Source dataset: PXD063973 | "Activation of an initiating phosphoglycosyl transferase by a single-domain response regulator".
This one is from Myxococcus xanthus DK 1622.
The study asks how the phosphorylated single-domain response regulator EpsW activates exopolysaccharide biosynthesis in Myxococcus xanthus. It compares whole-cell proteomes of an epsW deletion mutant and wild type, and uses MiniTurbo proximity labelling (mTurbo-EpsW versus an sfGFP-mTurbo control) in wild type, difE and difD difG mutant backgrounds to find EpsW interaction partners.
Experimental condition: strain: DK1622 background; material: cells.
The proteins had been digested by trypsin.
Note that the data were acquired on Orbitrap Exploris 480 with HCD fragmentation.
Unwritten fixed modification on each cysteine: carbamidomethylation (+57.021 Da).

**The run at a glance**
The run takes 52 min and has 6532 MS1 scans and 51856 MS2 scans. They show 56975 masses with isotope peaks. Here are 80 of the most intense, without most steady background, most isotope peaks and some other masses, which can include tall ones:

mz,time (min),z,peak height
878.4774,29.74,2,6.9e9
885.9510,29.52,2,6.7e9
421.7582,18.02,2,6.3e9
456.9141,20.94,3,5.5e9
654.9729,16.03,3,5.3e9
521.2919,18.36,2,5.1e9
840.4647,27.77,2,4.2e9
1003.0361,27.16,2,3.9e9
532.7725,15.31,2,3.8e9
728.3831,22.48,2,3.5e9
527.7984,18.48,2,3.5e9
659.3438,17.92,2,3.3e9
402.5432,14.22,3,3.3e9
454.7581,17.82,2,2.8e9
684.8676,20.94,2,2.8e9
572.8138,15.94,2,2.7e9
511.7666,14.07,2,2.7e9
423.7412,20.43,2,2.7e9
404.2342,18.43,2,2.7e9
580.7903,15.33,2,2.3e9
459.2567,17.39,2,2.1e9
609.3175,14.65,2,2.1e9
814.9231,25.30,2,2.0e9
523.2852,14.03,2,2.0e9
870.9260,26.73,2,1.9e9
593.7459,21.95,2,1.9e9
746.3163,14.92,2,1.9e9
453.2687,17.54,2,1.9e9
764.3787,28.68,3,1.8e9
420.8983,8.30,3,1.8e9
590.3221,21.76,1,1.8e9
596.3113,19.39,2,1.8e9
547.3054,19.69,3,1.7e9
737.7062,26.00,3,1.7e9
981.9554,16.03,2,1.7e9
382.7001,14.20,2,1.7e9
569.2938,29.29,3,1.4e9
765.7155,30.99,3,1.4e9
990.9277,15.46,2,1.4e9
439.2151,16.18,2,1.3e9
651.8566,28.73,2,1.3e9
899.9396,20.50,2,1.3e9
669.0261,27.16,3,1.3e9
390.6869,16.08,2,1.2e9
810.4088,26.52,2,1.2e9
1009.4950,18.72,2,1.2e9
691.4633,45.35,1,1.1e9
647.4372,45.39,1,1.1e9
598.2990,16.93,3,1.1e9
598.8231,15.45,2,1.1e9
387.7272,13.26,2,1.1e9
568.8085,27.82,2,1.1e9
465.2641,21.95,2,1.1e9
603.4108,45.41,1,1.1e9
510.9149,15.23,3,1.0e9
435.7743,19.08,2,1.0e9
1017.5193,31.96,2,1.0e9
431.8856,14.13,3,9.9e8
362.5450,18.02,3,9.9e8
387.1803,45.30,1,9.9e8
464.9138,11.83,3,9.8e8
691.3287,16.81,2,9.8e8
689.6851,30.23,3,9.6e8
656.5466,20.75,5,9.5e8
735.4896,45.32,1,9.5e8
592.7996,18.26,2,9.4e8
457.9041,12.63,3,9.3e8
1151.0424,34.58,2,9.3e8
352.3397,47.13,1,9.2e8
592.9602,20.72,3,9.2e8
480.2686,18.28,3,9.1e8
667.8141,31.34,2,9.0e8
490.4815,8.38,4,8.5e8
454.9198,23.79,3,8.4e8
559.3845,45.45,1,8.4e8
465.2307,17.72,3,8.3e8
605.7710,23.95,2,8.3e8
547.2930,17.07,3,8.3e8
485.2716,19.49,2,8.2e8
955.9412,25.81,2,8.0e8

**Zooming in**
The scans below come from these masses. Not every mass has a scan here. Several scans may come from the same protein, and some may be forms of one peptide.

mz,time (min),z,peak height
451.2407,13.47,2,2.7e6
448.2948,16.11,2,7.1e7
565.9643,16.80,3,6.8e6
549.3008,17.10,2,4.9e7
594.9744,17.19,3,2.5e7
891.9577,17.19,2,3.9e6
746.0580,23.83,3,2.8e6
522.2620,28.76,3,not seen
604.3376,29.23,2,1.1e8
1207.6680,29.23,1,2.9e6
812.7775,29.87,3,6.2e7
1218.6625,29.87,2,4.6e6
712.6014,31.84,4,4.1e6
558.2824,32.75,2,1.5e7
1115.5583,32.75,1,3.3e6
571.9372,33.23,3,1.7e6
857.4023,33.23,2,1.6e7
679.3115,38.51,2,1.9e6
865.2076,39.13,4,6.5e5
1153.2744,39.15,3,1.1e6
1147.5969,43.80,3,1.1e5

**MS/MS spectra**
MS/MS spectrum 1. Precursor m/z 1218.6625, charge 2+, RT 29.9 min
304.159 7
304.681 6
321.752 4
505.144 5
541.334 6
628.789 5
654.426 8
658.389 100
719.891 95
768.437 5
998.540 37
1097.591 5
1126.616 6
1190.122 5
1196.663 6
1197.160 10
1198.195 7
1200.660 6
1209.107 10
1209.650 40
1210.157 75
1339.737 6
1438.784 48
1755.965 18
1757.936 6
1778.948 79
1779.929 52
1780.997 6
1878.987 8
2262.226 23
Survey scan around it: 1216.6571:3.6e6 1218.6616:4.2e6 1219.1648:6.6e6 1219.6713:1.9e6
Candidate sequences:
- ALGSLVLSAADANRVPAGDALAVER - 90%
Fragment annotation: 304.159 y2 | 658.389 y6 | 1097.591 y11 | 1126.616 y23++ | 541.334 b6 | 654.426 b7 | 998.540 b11 | 1339.737 b14 | 1438.784 b15 | 719.891 b15++ | 768.437 b16++ | 1778.948 b19 | 2262.226 b24 | 1878.987 y19-NH3 | 1209.650 precursor-H2O++ | 1210.157 precursor-NH3++

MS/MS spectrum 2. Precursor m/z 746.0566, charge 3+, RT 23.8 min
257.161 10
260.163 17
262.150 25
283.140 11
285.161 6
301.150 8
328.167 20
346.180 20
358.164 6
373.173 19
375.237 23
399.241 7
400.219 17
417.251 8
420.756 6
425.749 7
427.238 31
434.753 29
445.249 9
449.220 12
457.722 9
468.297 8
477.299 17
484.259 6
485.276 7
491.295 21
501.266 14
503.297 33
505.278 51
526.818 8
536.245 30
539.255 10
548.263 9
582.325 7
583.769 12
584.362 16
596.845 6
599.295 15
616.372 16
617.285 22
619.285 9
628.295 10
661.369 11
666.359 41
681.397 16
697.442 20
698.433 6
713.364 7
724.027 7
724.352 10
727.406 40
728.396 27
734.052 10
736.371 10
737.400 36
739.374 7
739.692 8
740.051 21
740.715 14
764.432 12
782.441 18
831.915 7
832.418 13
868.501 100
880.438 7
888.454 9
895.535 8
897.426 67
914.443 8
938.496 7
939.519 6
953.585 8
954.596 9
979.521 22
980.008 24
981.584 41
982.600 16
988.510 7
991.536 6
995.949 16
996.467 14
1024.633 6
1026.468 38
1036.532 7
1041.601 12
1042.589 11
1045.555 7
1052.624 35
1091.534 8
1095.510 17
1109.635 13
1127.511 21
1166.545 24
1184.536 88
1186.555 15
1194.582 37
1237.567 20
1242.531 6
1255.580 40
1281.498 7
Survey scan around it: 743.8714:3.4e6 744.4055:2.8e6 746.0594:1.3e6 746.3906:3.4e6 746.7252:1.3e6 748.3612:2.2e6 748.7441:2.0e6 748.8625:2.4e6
Candidate sequences:
- QRVTVIGGGLAGTECAYQLSR - 99%
Fragment annotation: 262.150 y2 | 375.237 y3 | 503.297 y4 | 666.359 y5 | 737.400 y6 | 897.426 y7 | 449.220 y7++ | 1026.468 y8 | 1127.511 y9 | 1184.536 y10 | 1255.580 y11 | 628.295 y11++ | 285.161 b2 | 485.276 b4 | 584.362 b5 | 697.442 b6 | 868.501 b9 | 434.753 b9++ | 981.584 b10 | 491.295 b10++ | 1052.624 b11 | 526.818 b11++ | 1109.635 b12 | 1166.545 y10-H2O | 583.769 y10-H2O++ | 1237.567 y11-H2O | 619.285 y11-H2O++ | 1045.555 y20-H2O++ | 425.749 b9-H2O++ | 596.845 b13-H2O++ | 661.369 b14-H2O++ | 953.585 a10 | 1024.633 a11 | 740.051 precursor-H2O+++ | 954.596 a10 isotope

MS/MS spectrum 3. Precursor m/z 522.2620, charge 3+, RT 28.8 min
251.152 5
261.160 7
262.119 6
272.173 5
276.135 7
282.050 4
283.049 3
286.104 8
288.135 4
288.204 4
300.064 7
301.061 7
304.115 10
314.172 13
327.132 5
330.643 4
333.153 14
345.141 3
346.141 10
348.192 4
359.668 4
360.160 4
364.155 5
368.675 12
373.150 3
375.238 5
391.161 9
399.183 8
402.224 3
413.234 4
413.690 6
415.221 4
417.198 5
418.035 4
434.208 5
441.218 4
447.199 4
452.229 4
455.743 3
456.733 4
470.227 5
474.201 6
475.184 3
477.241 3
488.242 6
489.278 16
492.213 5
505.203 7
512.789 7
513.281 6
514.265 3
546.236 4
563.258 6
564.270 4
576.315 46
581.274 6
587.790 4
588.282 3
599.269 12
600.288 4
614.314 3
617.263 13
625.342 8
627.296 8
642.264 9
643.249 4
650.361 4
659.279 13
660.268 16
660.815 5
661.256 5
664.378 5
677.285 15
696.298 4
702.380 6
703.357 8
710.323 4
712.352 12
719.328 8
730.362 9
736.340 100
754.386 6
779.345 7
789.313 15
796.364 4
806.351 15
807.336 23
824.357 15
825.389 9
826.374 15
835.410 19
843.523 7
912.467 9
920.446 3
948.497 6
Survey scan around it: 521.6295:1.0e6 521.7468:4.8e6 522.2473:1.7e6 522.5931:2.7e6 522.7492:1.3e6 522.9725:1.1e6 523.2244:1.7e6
Candidate sequences:
- SDTLAELVCSNSLR - 90%
Fragment annotation: 288.204 y2 | 375.238 y3 | 489.278 y4 | 576.315 y5 | 736.340 y6 | 368.675 y6++ | 835.410 y7 | 948.497 y8 | 304.115 b3 | 417.198 b4 | 488.242 b5 | 730.362 b7 | 719.328 y6-NH3 | 359.668 y6-H2O++ | 360.160 y6-NH3++ | 286.104 b3-H2O | 399.183 b4-H2O | 470.227 b5-H2O | 599.269 b6-H2O | 712.352 b7-H2O | 314.172 int. LAE | 415.221 int. TLAE

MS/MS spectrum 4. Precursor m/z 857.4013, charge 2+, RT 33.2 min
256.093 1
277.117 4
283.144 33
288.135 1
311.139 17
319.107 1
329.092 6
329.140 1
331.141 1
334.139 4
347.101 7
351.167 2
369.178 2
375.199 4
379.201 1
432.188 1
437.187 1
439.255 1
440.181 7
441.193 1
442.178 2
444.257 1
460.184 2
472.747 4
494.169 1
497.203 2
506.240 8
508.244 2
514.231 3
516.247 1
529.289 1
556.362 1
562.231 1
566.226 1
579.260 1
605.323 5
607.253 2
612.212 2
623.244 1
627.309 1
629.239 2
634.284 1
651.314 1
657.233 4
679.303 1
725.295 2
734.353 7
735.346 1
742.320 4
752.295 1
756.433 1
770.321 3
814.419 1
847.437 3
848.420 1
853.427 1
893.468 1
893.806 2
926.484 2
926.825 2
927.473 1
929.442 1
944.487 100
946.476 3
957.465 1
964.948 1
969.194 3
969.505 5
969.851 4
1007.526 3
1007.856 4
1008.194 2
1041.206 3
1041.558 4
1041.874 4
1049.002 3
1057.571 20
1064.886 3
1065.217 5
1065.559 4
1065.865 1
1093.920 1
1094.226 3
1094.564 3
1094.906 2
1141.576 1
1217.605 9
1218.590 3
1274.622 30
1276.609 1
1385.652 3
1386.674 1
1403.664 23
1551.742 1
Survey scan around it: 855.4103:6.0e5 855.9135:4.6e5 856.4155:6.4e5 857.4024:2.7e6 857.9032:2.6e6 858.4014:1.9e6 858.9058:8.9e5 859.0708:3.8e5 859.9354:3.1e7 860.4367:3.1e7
Candidate sequences:
- YFEGCLPIEVMAER - 99%
Fragment annotation: 375.199 y3 | 506.240 y4 | 734.353 y6 | 847.437 y7 | 944.487 y8 | 472.747 y8++ | 1057.571 y9 | 529.289 y9++ | 1217.605 y10 | 1274.622 y11 | 1403.664 y12 | 311.139 b2 | 440.181 b3 | 497.203 b4 | 657.233 b5 | 770.321 b6 | 926.484 y8-H2O | 1385.652 y12-H2O | 283.144 a2 | 629.239 a5 | 742.320 a6 | 277.117 int. FE | 329.092 int. EGC-H2O | 331.141 int. GCL | 334.139 int. FEG | 347.101 int. EGC | 439.255 int. PIEV | 460.184 int. EGCL | 494.169 int. FEGC

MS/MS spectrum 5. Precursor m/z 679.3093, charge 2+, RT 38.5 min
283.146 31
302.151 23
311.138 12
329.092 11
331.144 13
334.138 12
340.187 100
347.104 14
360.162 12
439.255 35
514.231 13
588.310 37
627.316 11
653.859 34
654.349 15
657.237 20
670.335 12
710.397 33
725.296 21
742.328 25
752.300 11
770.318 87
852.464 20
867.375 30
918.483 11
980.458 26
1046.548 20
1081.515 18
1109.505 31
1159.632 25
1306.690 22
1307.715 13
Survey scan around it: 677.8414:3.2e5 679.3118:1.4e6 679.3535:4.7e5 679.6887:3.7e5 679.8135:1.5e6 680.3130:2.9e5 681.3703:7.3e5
Compared with scan 4, the neutral mass is about 356.18 Da lighter. Recurring here: scan 4's b2, b5 and b6. Moved by the same mass: that scan's y8 to 588.310 (y5 here).
Candidate sequences:
- YFEGCLPIEVM - 99%
Fragment annotation: 588.310 y5 | 311.138 b2 | 657.237 b5 | 770.318 b6 | 867.375 b7 | 980.458 b8 | 1109.505 b9 | 360.162 y3-H2O | 752.300 b6-H2O | 283.146 a2 | 742.328 a6 | 329.092 int. EGC-H2O | 331.144 int. GCL | 340.187 int. PIE | 347.104 int. EGC | 439.255 int. PIEV

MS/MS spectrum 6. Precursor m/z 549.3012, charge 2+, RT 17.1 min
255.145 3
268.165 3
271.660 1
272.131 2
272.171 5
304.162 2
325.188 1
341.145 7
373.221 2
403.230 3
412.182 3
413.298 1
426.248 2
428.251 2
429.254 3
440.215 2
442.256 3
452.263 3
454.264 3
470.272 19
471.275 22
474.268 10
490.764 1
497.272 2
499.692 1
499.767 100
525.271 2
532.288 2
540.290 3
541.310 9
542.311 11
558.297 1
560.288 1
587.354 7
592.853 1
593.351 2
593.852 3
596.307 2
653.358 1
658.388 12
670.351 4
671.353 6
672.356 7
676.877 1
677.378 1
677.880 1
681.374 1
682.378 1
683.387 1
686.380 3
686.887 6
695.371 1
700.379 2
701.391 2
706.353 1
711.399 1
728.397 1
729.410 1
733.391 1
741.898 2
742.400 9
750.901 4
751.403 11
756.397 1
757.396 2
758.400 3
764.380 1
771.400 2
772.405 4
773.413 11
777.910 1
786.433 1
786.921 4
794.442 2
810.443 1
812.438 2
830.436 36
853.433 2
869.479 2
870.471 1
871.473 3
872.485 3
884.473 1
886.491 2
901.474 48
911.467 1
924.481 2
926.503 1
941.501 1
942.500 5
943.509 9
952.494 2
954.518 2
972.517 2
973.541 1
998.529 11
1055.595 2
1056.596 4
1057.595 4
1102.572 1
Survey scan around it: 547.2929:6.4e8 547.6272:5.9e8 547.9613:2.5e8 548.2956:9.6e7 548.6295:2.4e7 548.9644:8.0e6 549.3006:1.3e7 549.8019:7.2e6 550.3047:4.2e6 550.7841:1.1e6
Against scan 1, this peptide measures about 1338.72 Da lighter. The peaks in common include that scan's y2 and y6. Shifted by that mass: scan 1's b19 to 440.215 (b5 here).
Candidate sequences:
- VPAGDALAVER - 99%
Fragment annotation: 304.162 y2 | 403.230 y3 | 474.268 y4 | 587.354 y5 | 658.388 y6 | 773.413 y7 | 830.436 y8 | 901.474 y9 | 998.529 y10 | 499.767 y10++ | 268.165 b3 | 325.188 b4 | 440.215 b5 | 695.371 b8 | 794.442 b9 | 490.764 y10-H2O++ | 341.145 int. PAGD | 412.182 int. PAGDA

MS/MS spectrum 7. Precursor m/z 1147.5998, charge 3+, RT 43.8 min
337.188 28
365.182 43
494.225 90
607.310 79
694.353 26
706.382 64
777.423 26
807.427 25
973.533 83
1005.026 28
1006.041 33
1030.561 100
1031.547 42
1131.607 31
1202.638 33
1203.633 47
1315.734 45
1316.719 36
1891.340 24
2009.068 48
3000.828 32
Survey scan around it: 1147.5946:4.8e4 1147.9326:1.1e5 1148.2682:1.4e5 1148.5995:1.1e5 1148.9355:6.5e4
Candidate sequences:
- (-17.03)-QPGVELVAGEVEQLPEDGPVVIATGPLTSDALTR - 90%
Fragment annotation: 973.533 y9 | 1030.561 y10 | 1131.607 y11 | 1202.638 y12 | 1315.734 y13 | 2009.068 y20 | 1005.026 y20++ | 365.182 b4 | 494.225 b5 | 607.310 b6 | 706.382 b7 | 777.423 b8 | 337.188 a4 | 1203.633 y12 isotope

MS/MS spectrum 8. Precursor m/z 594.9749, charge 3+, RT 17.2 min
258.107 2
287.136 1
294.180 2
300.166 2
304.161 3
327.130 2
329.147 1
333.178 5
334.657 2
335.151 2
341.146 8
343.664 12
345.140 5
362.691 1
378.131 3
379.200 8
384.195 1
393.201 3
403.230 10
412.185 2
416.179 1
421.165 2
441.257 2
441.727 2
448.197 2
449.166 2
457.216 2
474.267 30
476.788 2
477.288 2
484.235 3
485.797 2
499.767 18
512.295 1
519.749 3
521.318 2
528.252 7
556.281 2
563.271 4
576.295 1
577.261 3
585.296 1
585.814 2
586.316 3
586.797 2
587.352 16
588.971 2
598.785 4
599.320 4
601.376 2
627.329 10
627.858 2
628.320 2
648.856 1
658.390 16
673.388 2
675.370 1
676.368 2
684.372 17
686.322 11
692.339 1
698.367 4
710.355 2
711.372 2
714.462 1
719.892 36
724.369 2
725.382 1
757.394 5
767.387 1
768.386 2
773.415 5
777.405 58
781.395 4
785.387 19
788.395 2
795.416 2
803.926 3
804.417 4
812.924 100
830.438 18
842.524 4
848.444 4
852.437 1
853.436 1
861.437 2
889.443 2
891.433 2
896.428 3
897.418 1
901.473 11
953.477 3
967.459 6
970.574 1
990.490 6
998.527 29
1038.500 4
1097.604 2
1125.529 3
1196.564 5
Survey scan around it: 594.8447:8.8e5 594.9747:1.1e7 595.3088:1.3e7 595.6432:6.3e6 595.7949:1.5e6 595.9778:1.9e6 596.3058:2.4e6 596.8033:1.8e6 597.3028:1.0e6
Compared with scan 1, this peptide measures about 653.41 Da lighter. Shared peaks include scan 1's y2, y6 and y11. Moved by the same mass, divided by the ion's charge: scan 1's b11 to 345.140 (b4 here), b14 to 686.322 (b7 here), b15 to 785.387 (b8 here), b16++ to 441.727 (b9++ here), b19 to 1125.529 (b12 here).
Candidate sequences:
- SAADANRVPAGDALAVER - 99%
Fragment annotation: 304.161 y2 | 403.230 y3 | 474.267 y4 | 587.352 y5 | 294.180 y5++ | 658.390 y6 | 773.415 y7 | 830.438 y8 | 901.473 y9 | 998.527 y10 | 499.767 y10++ | 1097.604 y11 | 684.372 y13++ | 719.892 y14++ | 777.405 y15++ | 812.924 y16++ | 848.444 y17++ | 345.140 b4 | 416.179 b5 | 686.322 b7 | 343.664 b7++ | 785.387 b8 | 393.201 b8++ | 441.727 b9++ | 953.477 b10 | 1125.529 b12 | 563.271 b12++ | 1196.564 b13 | 598.785 b13++ | 287.136 y2-NH3 | 675.370 y13-H2O++ | 711.372 y14-NH3++ | 803.926 y16-H2O++ | 804.417 y16-NH3++ | 327.130 b4-H2O | 334.657 b7-H2O++ | 335.151 b7-NH3++ | 767.387 b8-H2O | 384.195 b8-H2O++ | 757.394 a8 | 588.971 precursor-H2O+++ | 258.107 int. AAD | 329.147 int. AADA | 341.146 int. PAGD | 412.185 int. PAGDA | 441.257 int. ANRV | 457.216 int. DANR

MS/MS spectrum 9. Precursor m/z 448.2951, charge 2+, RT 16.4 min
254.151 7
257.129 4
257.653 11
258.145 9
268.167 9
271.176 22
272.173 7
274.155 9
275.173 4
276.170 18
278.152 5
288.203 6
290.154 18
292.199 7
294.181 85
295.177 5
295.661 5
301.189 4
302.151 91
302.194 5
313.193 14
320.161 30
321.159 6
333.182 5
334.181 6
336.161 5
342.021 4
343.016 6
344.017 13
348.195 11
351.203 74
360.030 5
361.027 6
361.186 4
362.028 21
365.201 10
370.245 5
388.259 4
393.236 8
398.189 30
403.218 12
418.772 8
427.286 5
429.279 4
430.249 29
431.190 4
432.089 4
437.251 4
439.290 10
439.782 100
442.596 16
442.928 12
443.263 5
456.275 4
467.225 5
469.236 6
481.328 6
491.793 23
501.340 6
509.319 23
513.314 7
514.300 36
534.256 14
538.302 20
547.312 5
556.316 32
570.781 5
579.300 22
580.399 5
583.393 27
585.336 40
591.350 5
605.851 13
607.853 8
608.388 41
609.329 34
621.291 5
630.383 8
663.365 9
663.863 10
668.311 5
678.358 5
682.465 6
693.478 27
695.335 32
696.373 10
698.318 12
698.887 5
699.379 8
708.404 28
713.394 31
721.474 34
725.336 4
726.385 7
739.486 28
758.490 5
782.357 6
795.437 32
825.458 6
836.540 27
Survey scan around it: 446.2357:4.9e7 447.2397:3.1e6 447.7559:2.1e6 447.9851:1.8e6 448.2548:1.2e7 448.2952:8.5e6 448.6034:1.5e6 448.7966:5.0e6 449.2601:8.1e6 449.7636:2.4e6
Candidate sequences:
- RGVPVVLR - 98%
Fragment annotation: 288.203 y2 | 583.393 y5 | 292.199 y5++ | 682.465 y6 | 739.486 y7 | 370.245 y7++ | 509.319 b5 | 608.388 b6 | 721.474 b7 | 271.176 y2-NH3 | 481.328 a5 | 693.478 a7 | 439.290 precursor-H2O++ | 439.782 precursor-NH3++ | 254.151 int. GVP
Looks chimeric with: VSVATVYR [z=2] - 437.251 y3 | 538.302 y4 | 708.404 y6 | 795.437 y7

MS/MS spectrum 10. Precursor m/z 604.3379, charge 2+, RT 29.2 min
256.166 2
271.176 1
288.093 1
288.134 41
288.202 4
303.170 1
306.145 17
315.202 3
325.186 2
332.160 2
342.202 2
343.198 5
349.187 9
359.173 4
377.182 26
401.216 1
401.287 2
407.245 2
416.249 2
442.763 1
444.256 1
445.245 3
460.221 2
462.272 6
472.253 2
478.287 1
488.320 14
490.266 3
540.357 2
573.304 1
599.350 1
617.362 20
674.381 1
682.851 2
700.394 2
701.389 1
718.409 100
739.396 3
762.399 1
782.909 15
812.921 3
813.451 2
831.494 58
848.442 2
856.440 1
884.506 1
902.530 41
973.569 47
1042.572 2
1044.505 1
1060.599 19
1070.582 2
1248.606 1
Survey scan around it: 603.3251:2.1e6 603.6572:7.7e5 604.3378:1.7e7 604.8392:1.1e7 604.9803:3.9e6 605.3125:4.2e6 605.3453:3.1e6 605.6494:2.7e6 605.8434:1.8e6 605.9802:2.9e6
Candidate sequences:
- FSAAITESLLR - 99%
Fragment annotation: 288.202 y2 | 401.287 y3 | 488.320 y4 | 617.362 y5 | 718.409 y6 | 831.494 y7 | 416.249 y7++ | 902.530 y8 | 973.569 y9 | 1060.599 y10 | 306.145 b3 | 377.182 b4 | 490.266 b5 | 271.176 y2-NH3 | 599.350 y5-H2O | 700.394 y6-H2O | 701.389 y6-NH3 | 407.245 y7-H2O++ | 442.763 y8-H2O++ | 478.287 y9-H2O++ | 288.134 b3-H2O | 359.173 b4-H2O | 472.253 b5-H2O | 573.304 b6-H2O | 349.187 a4 | 462.272 a5 | 256.166 int. AAI | 343.198 int. SAAI

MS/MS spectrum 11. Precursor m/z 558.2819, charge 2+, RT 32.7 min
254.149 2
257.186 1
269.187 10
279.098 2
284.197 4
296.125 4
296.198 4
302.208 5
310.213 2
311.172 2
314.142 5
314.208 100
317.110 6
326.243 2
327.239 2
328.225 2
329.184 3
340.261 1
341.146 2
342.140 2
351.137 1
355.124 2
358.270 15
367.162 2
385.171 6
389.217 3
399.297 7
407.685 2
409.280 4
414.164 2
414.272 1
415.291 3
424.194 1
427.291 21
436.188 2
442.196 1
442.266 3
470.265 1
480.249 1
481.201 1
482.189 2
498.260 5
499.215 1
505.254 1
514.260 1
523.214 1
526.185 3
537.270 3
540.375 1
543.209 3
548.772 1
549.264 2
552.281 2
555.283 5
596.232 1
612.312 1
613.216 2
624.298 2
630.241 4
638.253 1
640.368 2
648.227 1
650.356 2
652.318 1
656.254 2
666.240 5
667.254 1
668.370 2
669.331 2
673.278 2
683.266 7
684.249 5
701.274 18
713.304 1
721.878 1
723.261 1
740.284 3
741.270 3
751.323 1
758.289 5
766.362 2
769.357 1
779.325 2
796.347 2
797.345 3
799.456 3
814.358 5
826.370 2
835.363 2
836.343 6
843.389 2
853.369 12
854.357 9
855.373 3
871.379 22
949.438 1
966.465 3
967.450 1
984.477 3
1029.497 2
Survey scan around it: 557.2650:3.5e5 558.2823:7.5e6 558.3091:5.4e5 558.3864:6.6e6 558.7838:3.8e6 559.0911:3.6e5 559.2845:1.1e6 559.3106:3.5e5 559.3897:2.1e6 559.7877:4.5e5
Candidate sequences:
- SDNPESAIGLL - 99%
Fragment annotation: 302.208 y3 | 415.291 y4 | 799.456 y8 | 317.110 b3 | 414.164 b4 | 543.209 b5 | 630.241 b6 | 701.274 b7 | 814.358 b8 | 871.379 b9 | 984.477 b10 | 284.197 y3-H2O | 526.185 b5-NH3 | 613.216 b6-NH3 | 683.266 b7-H2O | 684.249 b7-NH3 | 796.347 b8-H2O | 797.345 b8-NH3 | 853.369 b9-H2O | 854.357 b9-NH3 | 966.465 b10-H2O | 967.450 b10-NH3 | 673.278 a7 | 843.389 a9 | 329.184 int. SAIG | 341.146 int. NPE | 385.171 int. PESA | 498.260 int. PESAI

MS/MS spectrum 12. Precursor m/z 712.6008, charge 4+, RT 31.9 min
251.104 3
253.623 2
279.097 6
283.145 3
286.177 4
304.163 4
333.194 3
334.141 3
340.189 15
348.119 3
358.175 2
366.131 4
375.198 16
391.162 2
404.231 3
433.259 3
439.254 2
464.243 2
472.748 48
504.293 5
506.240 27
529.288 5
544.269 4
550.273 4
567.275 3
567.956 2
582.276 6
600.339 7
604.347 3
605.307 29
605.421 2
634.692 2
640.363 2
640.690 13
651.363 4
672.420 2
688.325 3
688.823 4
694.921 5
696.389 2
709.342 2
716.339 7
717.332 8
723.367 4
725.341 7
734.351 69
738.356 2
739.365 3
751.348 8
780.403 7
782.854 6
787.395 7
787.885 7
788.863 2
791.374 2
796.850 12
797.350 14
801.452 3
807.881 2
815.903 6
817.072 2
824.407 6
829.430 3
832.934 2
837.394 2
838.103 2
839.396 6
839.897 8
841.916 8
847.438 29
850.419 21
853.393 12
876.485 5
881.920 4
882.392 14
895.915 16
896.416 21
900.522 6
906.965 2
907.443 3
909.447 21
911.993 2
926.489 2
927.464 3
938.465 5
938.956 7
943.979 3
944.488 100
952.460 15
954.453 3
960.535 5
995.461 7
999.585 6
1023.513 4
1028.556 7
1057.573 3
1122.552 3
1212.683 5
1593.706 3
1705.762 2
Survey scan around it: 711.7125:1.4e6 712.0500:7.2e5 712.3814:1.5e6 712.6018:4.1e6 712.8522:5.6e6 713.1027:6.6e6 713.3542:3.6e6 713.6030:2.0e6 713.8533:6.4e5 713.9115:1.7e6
Against scan 4, the neutral mass is about 1133.59 Da heavier. The peaks in common include scan 4's y3, y4, y6, y7, y8, y8++, y9 and y9++.
Candidate sequences:
- VVPHAFEEPKYFEGCLPIEVMAER - 99%
Fragment annotation: 304.163 y2 | 375.198 y3 | 506.240 y4 | 253.623 y4++ | 605.307 y5 | 734.351 y6 | 847.438 y7 | 944.488 y8 | 472.748 y8++ | 1057.573 y9 | 529.288 y9++ | 433.259 b4 | 504.293 b5 | 651.363 b6 | 780.403 b7 | 909.447 b8 | 787.395 b13++ | 815.903 b14++ | 544.269 b14+++ | 895.915 b15++ | 952.460 b16++ | 358.175 y3-NH3 | 716.339 y6-H2O | 717.332 y6-NH3 | 829.430 y7-H2O | 927.464 y8-NH3 | 334.141 int. FEG | 340.189 int. PIE | 439.254 int. PIEV | 896.416 b15++ isotope

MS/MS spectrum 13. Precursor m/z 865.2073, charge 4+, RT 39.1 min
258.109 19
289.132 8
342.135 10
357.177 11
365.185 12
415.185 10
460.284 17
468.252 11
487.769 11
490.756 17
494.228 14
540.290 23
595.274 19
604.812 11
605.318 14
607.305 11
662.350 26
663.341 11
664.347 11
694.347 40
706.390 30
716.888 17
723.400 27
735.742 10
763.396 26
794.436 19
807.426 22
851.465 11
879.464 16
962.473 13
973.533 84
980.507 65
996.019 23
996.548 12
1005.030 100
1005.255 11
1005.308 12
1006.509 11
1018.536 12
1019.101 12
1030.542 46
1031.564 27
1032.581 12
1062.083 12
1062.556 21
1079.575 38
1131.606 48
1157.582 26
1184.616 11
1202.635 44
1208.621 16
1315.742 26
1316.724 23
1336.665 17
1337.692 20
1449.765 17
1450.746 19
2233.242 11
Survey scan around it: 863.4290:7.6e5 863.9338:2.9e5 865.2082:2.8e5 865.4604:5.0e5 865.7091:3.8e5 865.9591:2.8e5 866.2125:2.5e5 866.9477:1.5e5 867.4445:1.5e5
Against scan 7, the neutral mass is about 17.02 Da heavier. The peaks in common include scan 7's y9, y10, y11, y12, y13 and y20++. Moved by the same mass: that scan's b7 to 723.400, b8 to 794.436.
Candidate sequences:
- QPGVELVAGEVEQLPEDGPVVIATGPLTSDALTR - 90%
Fragment annotation: 460.284 y4 | 662.350 y6 | 763.396 y7 | 973.533 y9 | 1030.542 y10 | 1131.606 y11 | 1202.635 y12 | 1315.742 y13 | 1005.030 y20++ | 723.400 b7 | 794.436 b8 | 851.465 b9 | 980.507 b10 | 1079.575 b11 | 1208.621 b12 | 1336.665 b13 | 1449.765 b14 | 1184.616 y12-H2O | 996.019 y20-H2O++ | 365.185 b4-NH3 | 494.228 b5-NH3 | 607.305 b6-NH3 | 706.390 b7-NH3 | 1062.556 b11-NH3 | 258.109 int. EQ | 357.177 int. VEQ | 415.185 int. GEVE | 595.274 int. PEDGPV

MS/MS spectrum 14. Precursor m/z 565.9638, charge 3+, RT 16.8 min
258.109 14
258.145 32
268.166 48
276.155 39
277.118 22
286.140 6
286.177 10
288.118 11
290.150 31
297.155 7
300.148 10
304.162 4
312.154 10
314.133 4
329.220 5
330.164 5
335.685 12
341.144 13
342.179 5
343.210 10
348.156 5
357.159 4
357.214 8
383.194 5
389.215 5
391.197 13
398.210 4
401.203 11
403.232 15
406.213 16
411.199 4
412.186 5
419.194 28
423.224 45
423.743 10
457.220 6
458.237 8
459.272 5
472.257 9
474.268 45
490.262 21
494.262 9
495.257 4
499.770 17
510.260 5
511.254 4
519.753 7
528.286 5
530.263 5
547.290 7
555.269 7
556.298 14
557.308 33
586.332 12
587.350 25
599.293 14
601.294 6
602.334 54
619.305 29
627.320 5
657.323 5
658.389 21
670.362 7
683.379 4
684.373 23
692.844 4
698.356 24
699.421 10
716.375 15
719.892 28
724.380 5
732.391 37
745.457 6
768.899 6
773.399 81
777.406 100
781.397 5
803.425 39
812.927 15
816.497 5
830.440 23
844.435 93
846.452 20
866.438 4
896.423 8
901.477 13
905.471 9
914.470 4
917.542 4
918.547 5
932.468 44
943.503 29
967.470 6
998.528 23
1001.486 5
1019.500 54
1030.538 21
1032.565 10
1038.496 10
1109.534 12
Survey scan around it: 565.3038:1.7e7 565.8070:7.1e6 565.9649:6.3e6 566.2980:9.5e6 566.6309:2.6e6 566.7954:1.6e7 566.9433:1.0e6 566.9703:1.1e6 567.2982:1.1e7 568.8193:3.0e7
Compared with scan 8, this peptide measures about 87.03 Da lighter. The peaks in common include scan 8's y8, y9, y10, y10++, y13++, y14++, y15++ and y16++. Moved by the same mass, divided by the ion's charge: that scan's b4 to 258.109 (b3 here), b7 to 599.293 (b6 here), b7++ to 300.148 (b6++ here), b8 to 698.356 (b7 here), b9++ to 398.210 (b8++ here).
Candidate sequences:
- AADANRVPAGDALAVER - 99%
Fragment annotation: 304.162 y2 | 403.232 y3 | 474.268 y4 | 587.350 y5 | 658.389 y6 | 830.440 y8 | 901.477 y9 | 998.528 y10 | 499.770 y10++ | 684.373 y13++ | 719.892 y14++ | 777.406 y15++ | 812.927 y16++ | 258.109 b3 | 599.293 b6 | 300.148 b6++ | 698.356 b7 | 398.210 b8++ | 866.438 b9 | 1038.496 b11 | 519.753 b11++ | 1109.534 b12 | 555.269 b12++ | 768.899 y15-NH3++ | 905.471 b10-H2O | 670.362 a7 | 268.166 int. VPA | 341.144 int. PAGD | 412.186 int. PAGDA

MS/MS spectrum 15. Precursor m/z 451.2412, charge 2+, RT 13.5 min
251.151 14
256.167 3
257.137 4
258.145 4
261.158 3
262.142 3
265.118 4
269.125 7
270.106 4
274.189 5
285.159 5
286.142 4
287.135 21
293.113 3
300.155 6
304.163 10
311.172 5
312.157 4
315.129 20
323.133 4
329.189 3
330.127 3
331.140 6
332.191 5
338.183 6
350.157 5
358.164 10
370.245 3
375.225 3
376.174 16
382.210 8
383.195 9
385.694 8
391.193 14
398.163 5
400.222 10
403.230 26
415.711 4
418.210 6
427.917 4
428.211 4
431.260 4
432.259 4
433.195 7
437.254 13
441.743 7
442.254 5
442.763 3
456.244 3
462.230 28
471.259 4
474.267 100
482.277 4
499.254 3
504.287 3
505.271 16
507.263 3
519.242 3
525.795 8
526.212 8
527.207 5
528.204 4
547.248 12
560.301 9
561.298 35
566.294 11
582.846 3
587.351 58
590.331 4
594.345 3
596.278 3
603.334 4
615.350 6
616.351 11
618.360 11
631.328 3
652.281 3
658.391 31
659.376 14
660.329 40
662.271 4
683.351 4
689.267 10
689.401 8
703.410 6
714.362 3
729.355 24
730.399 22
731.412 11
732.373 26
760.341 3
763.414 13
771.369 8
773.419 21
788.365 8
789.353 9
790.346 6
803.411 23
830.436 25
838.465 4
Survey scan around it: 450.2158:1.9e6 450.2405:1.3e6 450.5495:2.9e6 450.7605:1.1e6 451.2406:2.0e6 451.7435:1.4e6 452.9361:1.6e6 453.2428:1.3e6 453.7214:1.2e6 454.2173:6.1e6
Relative to scan 6, the neutral mass is about 196.12 Da lighter. Shared peaks include that scan's y2, y3, y4, y5, y6, y7 and y8. Shifted by that mass: that scan's b8 to 499.254 (b6 here).
Candidate sequences:
- AGDALAVER - 99%
Fragment annotation: 304.163 y2 | 403.230 y3 | 474.267 y4 | 587.351 y5 | 658.391 y6 | 773.419 y7 | 830.436 y8 | 315.129 b4 | 428.211 b5 | 499.254 b6 | 287.135 y2-NH3 | 400.222 a5 | 471.259 a6 | 256.167 int. ALA | 300.155 int. DAL

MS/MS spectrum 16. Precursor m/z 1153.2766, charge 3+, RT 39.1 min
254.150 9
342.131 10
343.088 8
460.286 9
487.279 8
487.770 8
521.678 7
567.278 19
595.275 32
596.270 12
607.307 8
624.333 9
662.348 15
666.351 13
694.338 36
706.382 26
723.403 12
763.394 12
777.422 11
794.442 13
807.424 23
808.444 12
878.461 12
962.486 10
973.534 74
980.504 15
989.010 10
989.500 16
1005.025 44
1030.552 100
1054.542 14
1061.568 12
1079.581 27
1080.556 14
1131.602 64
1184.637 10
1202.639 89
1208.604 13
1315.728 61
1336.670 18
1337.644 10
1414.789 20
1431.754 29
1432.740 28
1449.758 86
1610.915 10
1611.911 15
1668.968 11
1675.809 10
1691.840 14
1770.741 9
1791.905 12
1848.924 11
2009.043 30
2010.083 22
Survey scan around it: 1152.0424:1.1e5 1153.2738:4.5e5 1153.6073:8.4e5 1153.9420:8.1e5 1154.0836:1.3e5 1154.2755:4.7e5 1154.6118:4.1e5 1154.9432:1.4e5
The same neutral mass as scan 13, at another charge and at about the same time. Recurring here: that scan's y6, y7, y9, y10, y11, y12, y13 and y20++.
Candidate sequences:
- QPGVELVAGEVEQLPEDGPVVIATGPLTSDALTR - 99%
Fragment annotation: 460.286 y4 | 662.348 y6 | 763.394 y7 | 973.534 y9 | 1030.552 y10 | 1131.602 y11 | 1202.639 y12 | 1315.728 y13 | 1414.789 y14 | 1610.915 y16 | 2009.043 y20 | 1005.025 y20++ | 1061.568 y21++ | 624.333 b6 | 723.403 b7 | 794.442 b8 | 980.504 b10 | 1079.581 b11 | 1208.604 b12 | 1336.670 b13 | 1449.758 b14 | 1184.637 y12-H2O | 607.307 b6-NH3 | 706.382 b7-NH3 | 777.422 b8-NH3 | 962.486 b10-H2O | 1431.754 b14-H2O | 1432.740 b14-NH3 | 254.150 int. PGV | 342.131 int. PED | 595.275 int. PEDGPV | 1611.911 y16 isotope

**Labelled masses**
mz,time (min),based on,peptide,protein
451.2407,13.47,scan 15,AGDALAVER,trmFO
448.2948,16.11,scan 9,RGVPVVLR,trmFO
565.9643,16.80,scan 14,AADANRVPAGDALAVER,trmFO
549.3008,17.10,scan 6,VPAGDALAVER,trmFO
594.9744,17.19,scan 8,SAADANRVPAGDALAVER,trmFO
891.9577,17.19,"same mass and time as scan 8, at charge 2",SAADANRVPAGDALAVER,trmFO
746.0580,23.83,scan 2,QRVTVIGGGLAGTECAYQLSR,trmFO
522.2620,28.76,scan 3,SDTLAELVCSNSLR,trmFO
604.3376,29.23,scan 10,FSAAITESLLR,trmFO
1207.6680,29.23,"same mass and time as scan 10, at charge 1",FSAAITESLLR,trmFO
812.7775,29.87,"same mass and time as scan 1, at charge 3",ALGSLVLSAADANRVPAGDALAVER,trmFO
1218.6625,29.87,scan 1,ALGSLVLSAADANRVPAGDALAVER,trmFO
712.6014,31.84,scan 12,VVPHAFEEPKYFEGCLPIEVMAER,trmFO
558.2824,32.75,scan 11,SDNPESAIGLL,trmFO
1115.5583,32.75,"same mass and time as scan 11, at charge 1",SDNPESAIGLL,trmFO
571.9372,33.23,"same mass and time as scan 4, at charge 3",YFEGCLPIEVMAER,trmFO
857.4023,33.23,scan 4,YFEGCLPIEVMAER,trmFO
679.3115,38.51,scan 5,YFEGCLPIEVM,trmFO
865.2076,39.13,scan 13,QPGVELVAGEVEQLPEDGPVVIATGPLTSDALTR,trmFO
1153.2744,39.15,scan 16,QPGVELVAGEVEQLPEDGPVVIATGPLTSDALTR,trmFO
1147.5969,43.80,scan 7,(-17.03)-QPGVELVAGEVEQLPEDGPVVIATGPLTSDALTR,trmFO

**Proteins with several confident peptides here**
- Scans 1, 2, 3, 4, 5, 6, 7, 8, 9, 10, 11, 12, 13, 14, 15 and 16: 14 peptides of Methylenetetrahydrofolate--tRNA-(uracil-5-)-methyltransferase TrmFO (trmFO, Q9S449). These scans cover residues 6-34, 47-71, 77-101, 104-148 and 215-238 of its 457 residues.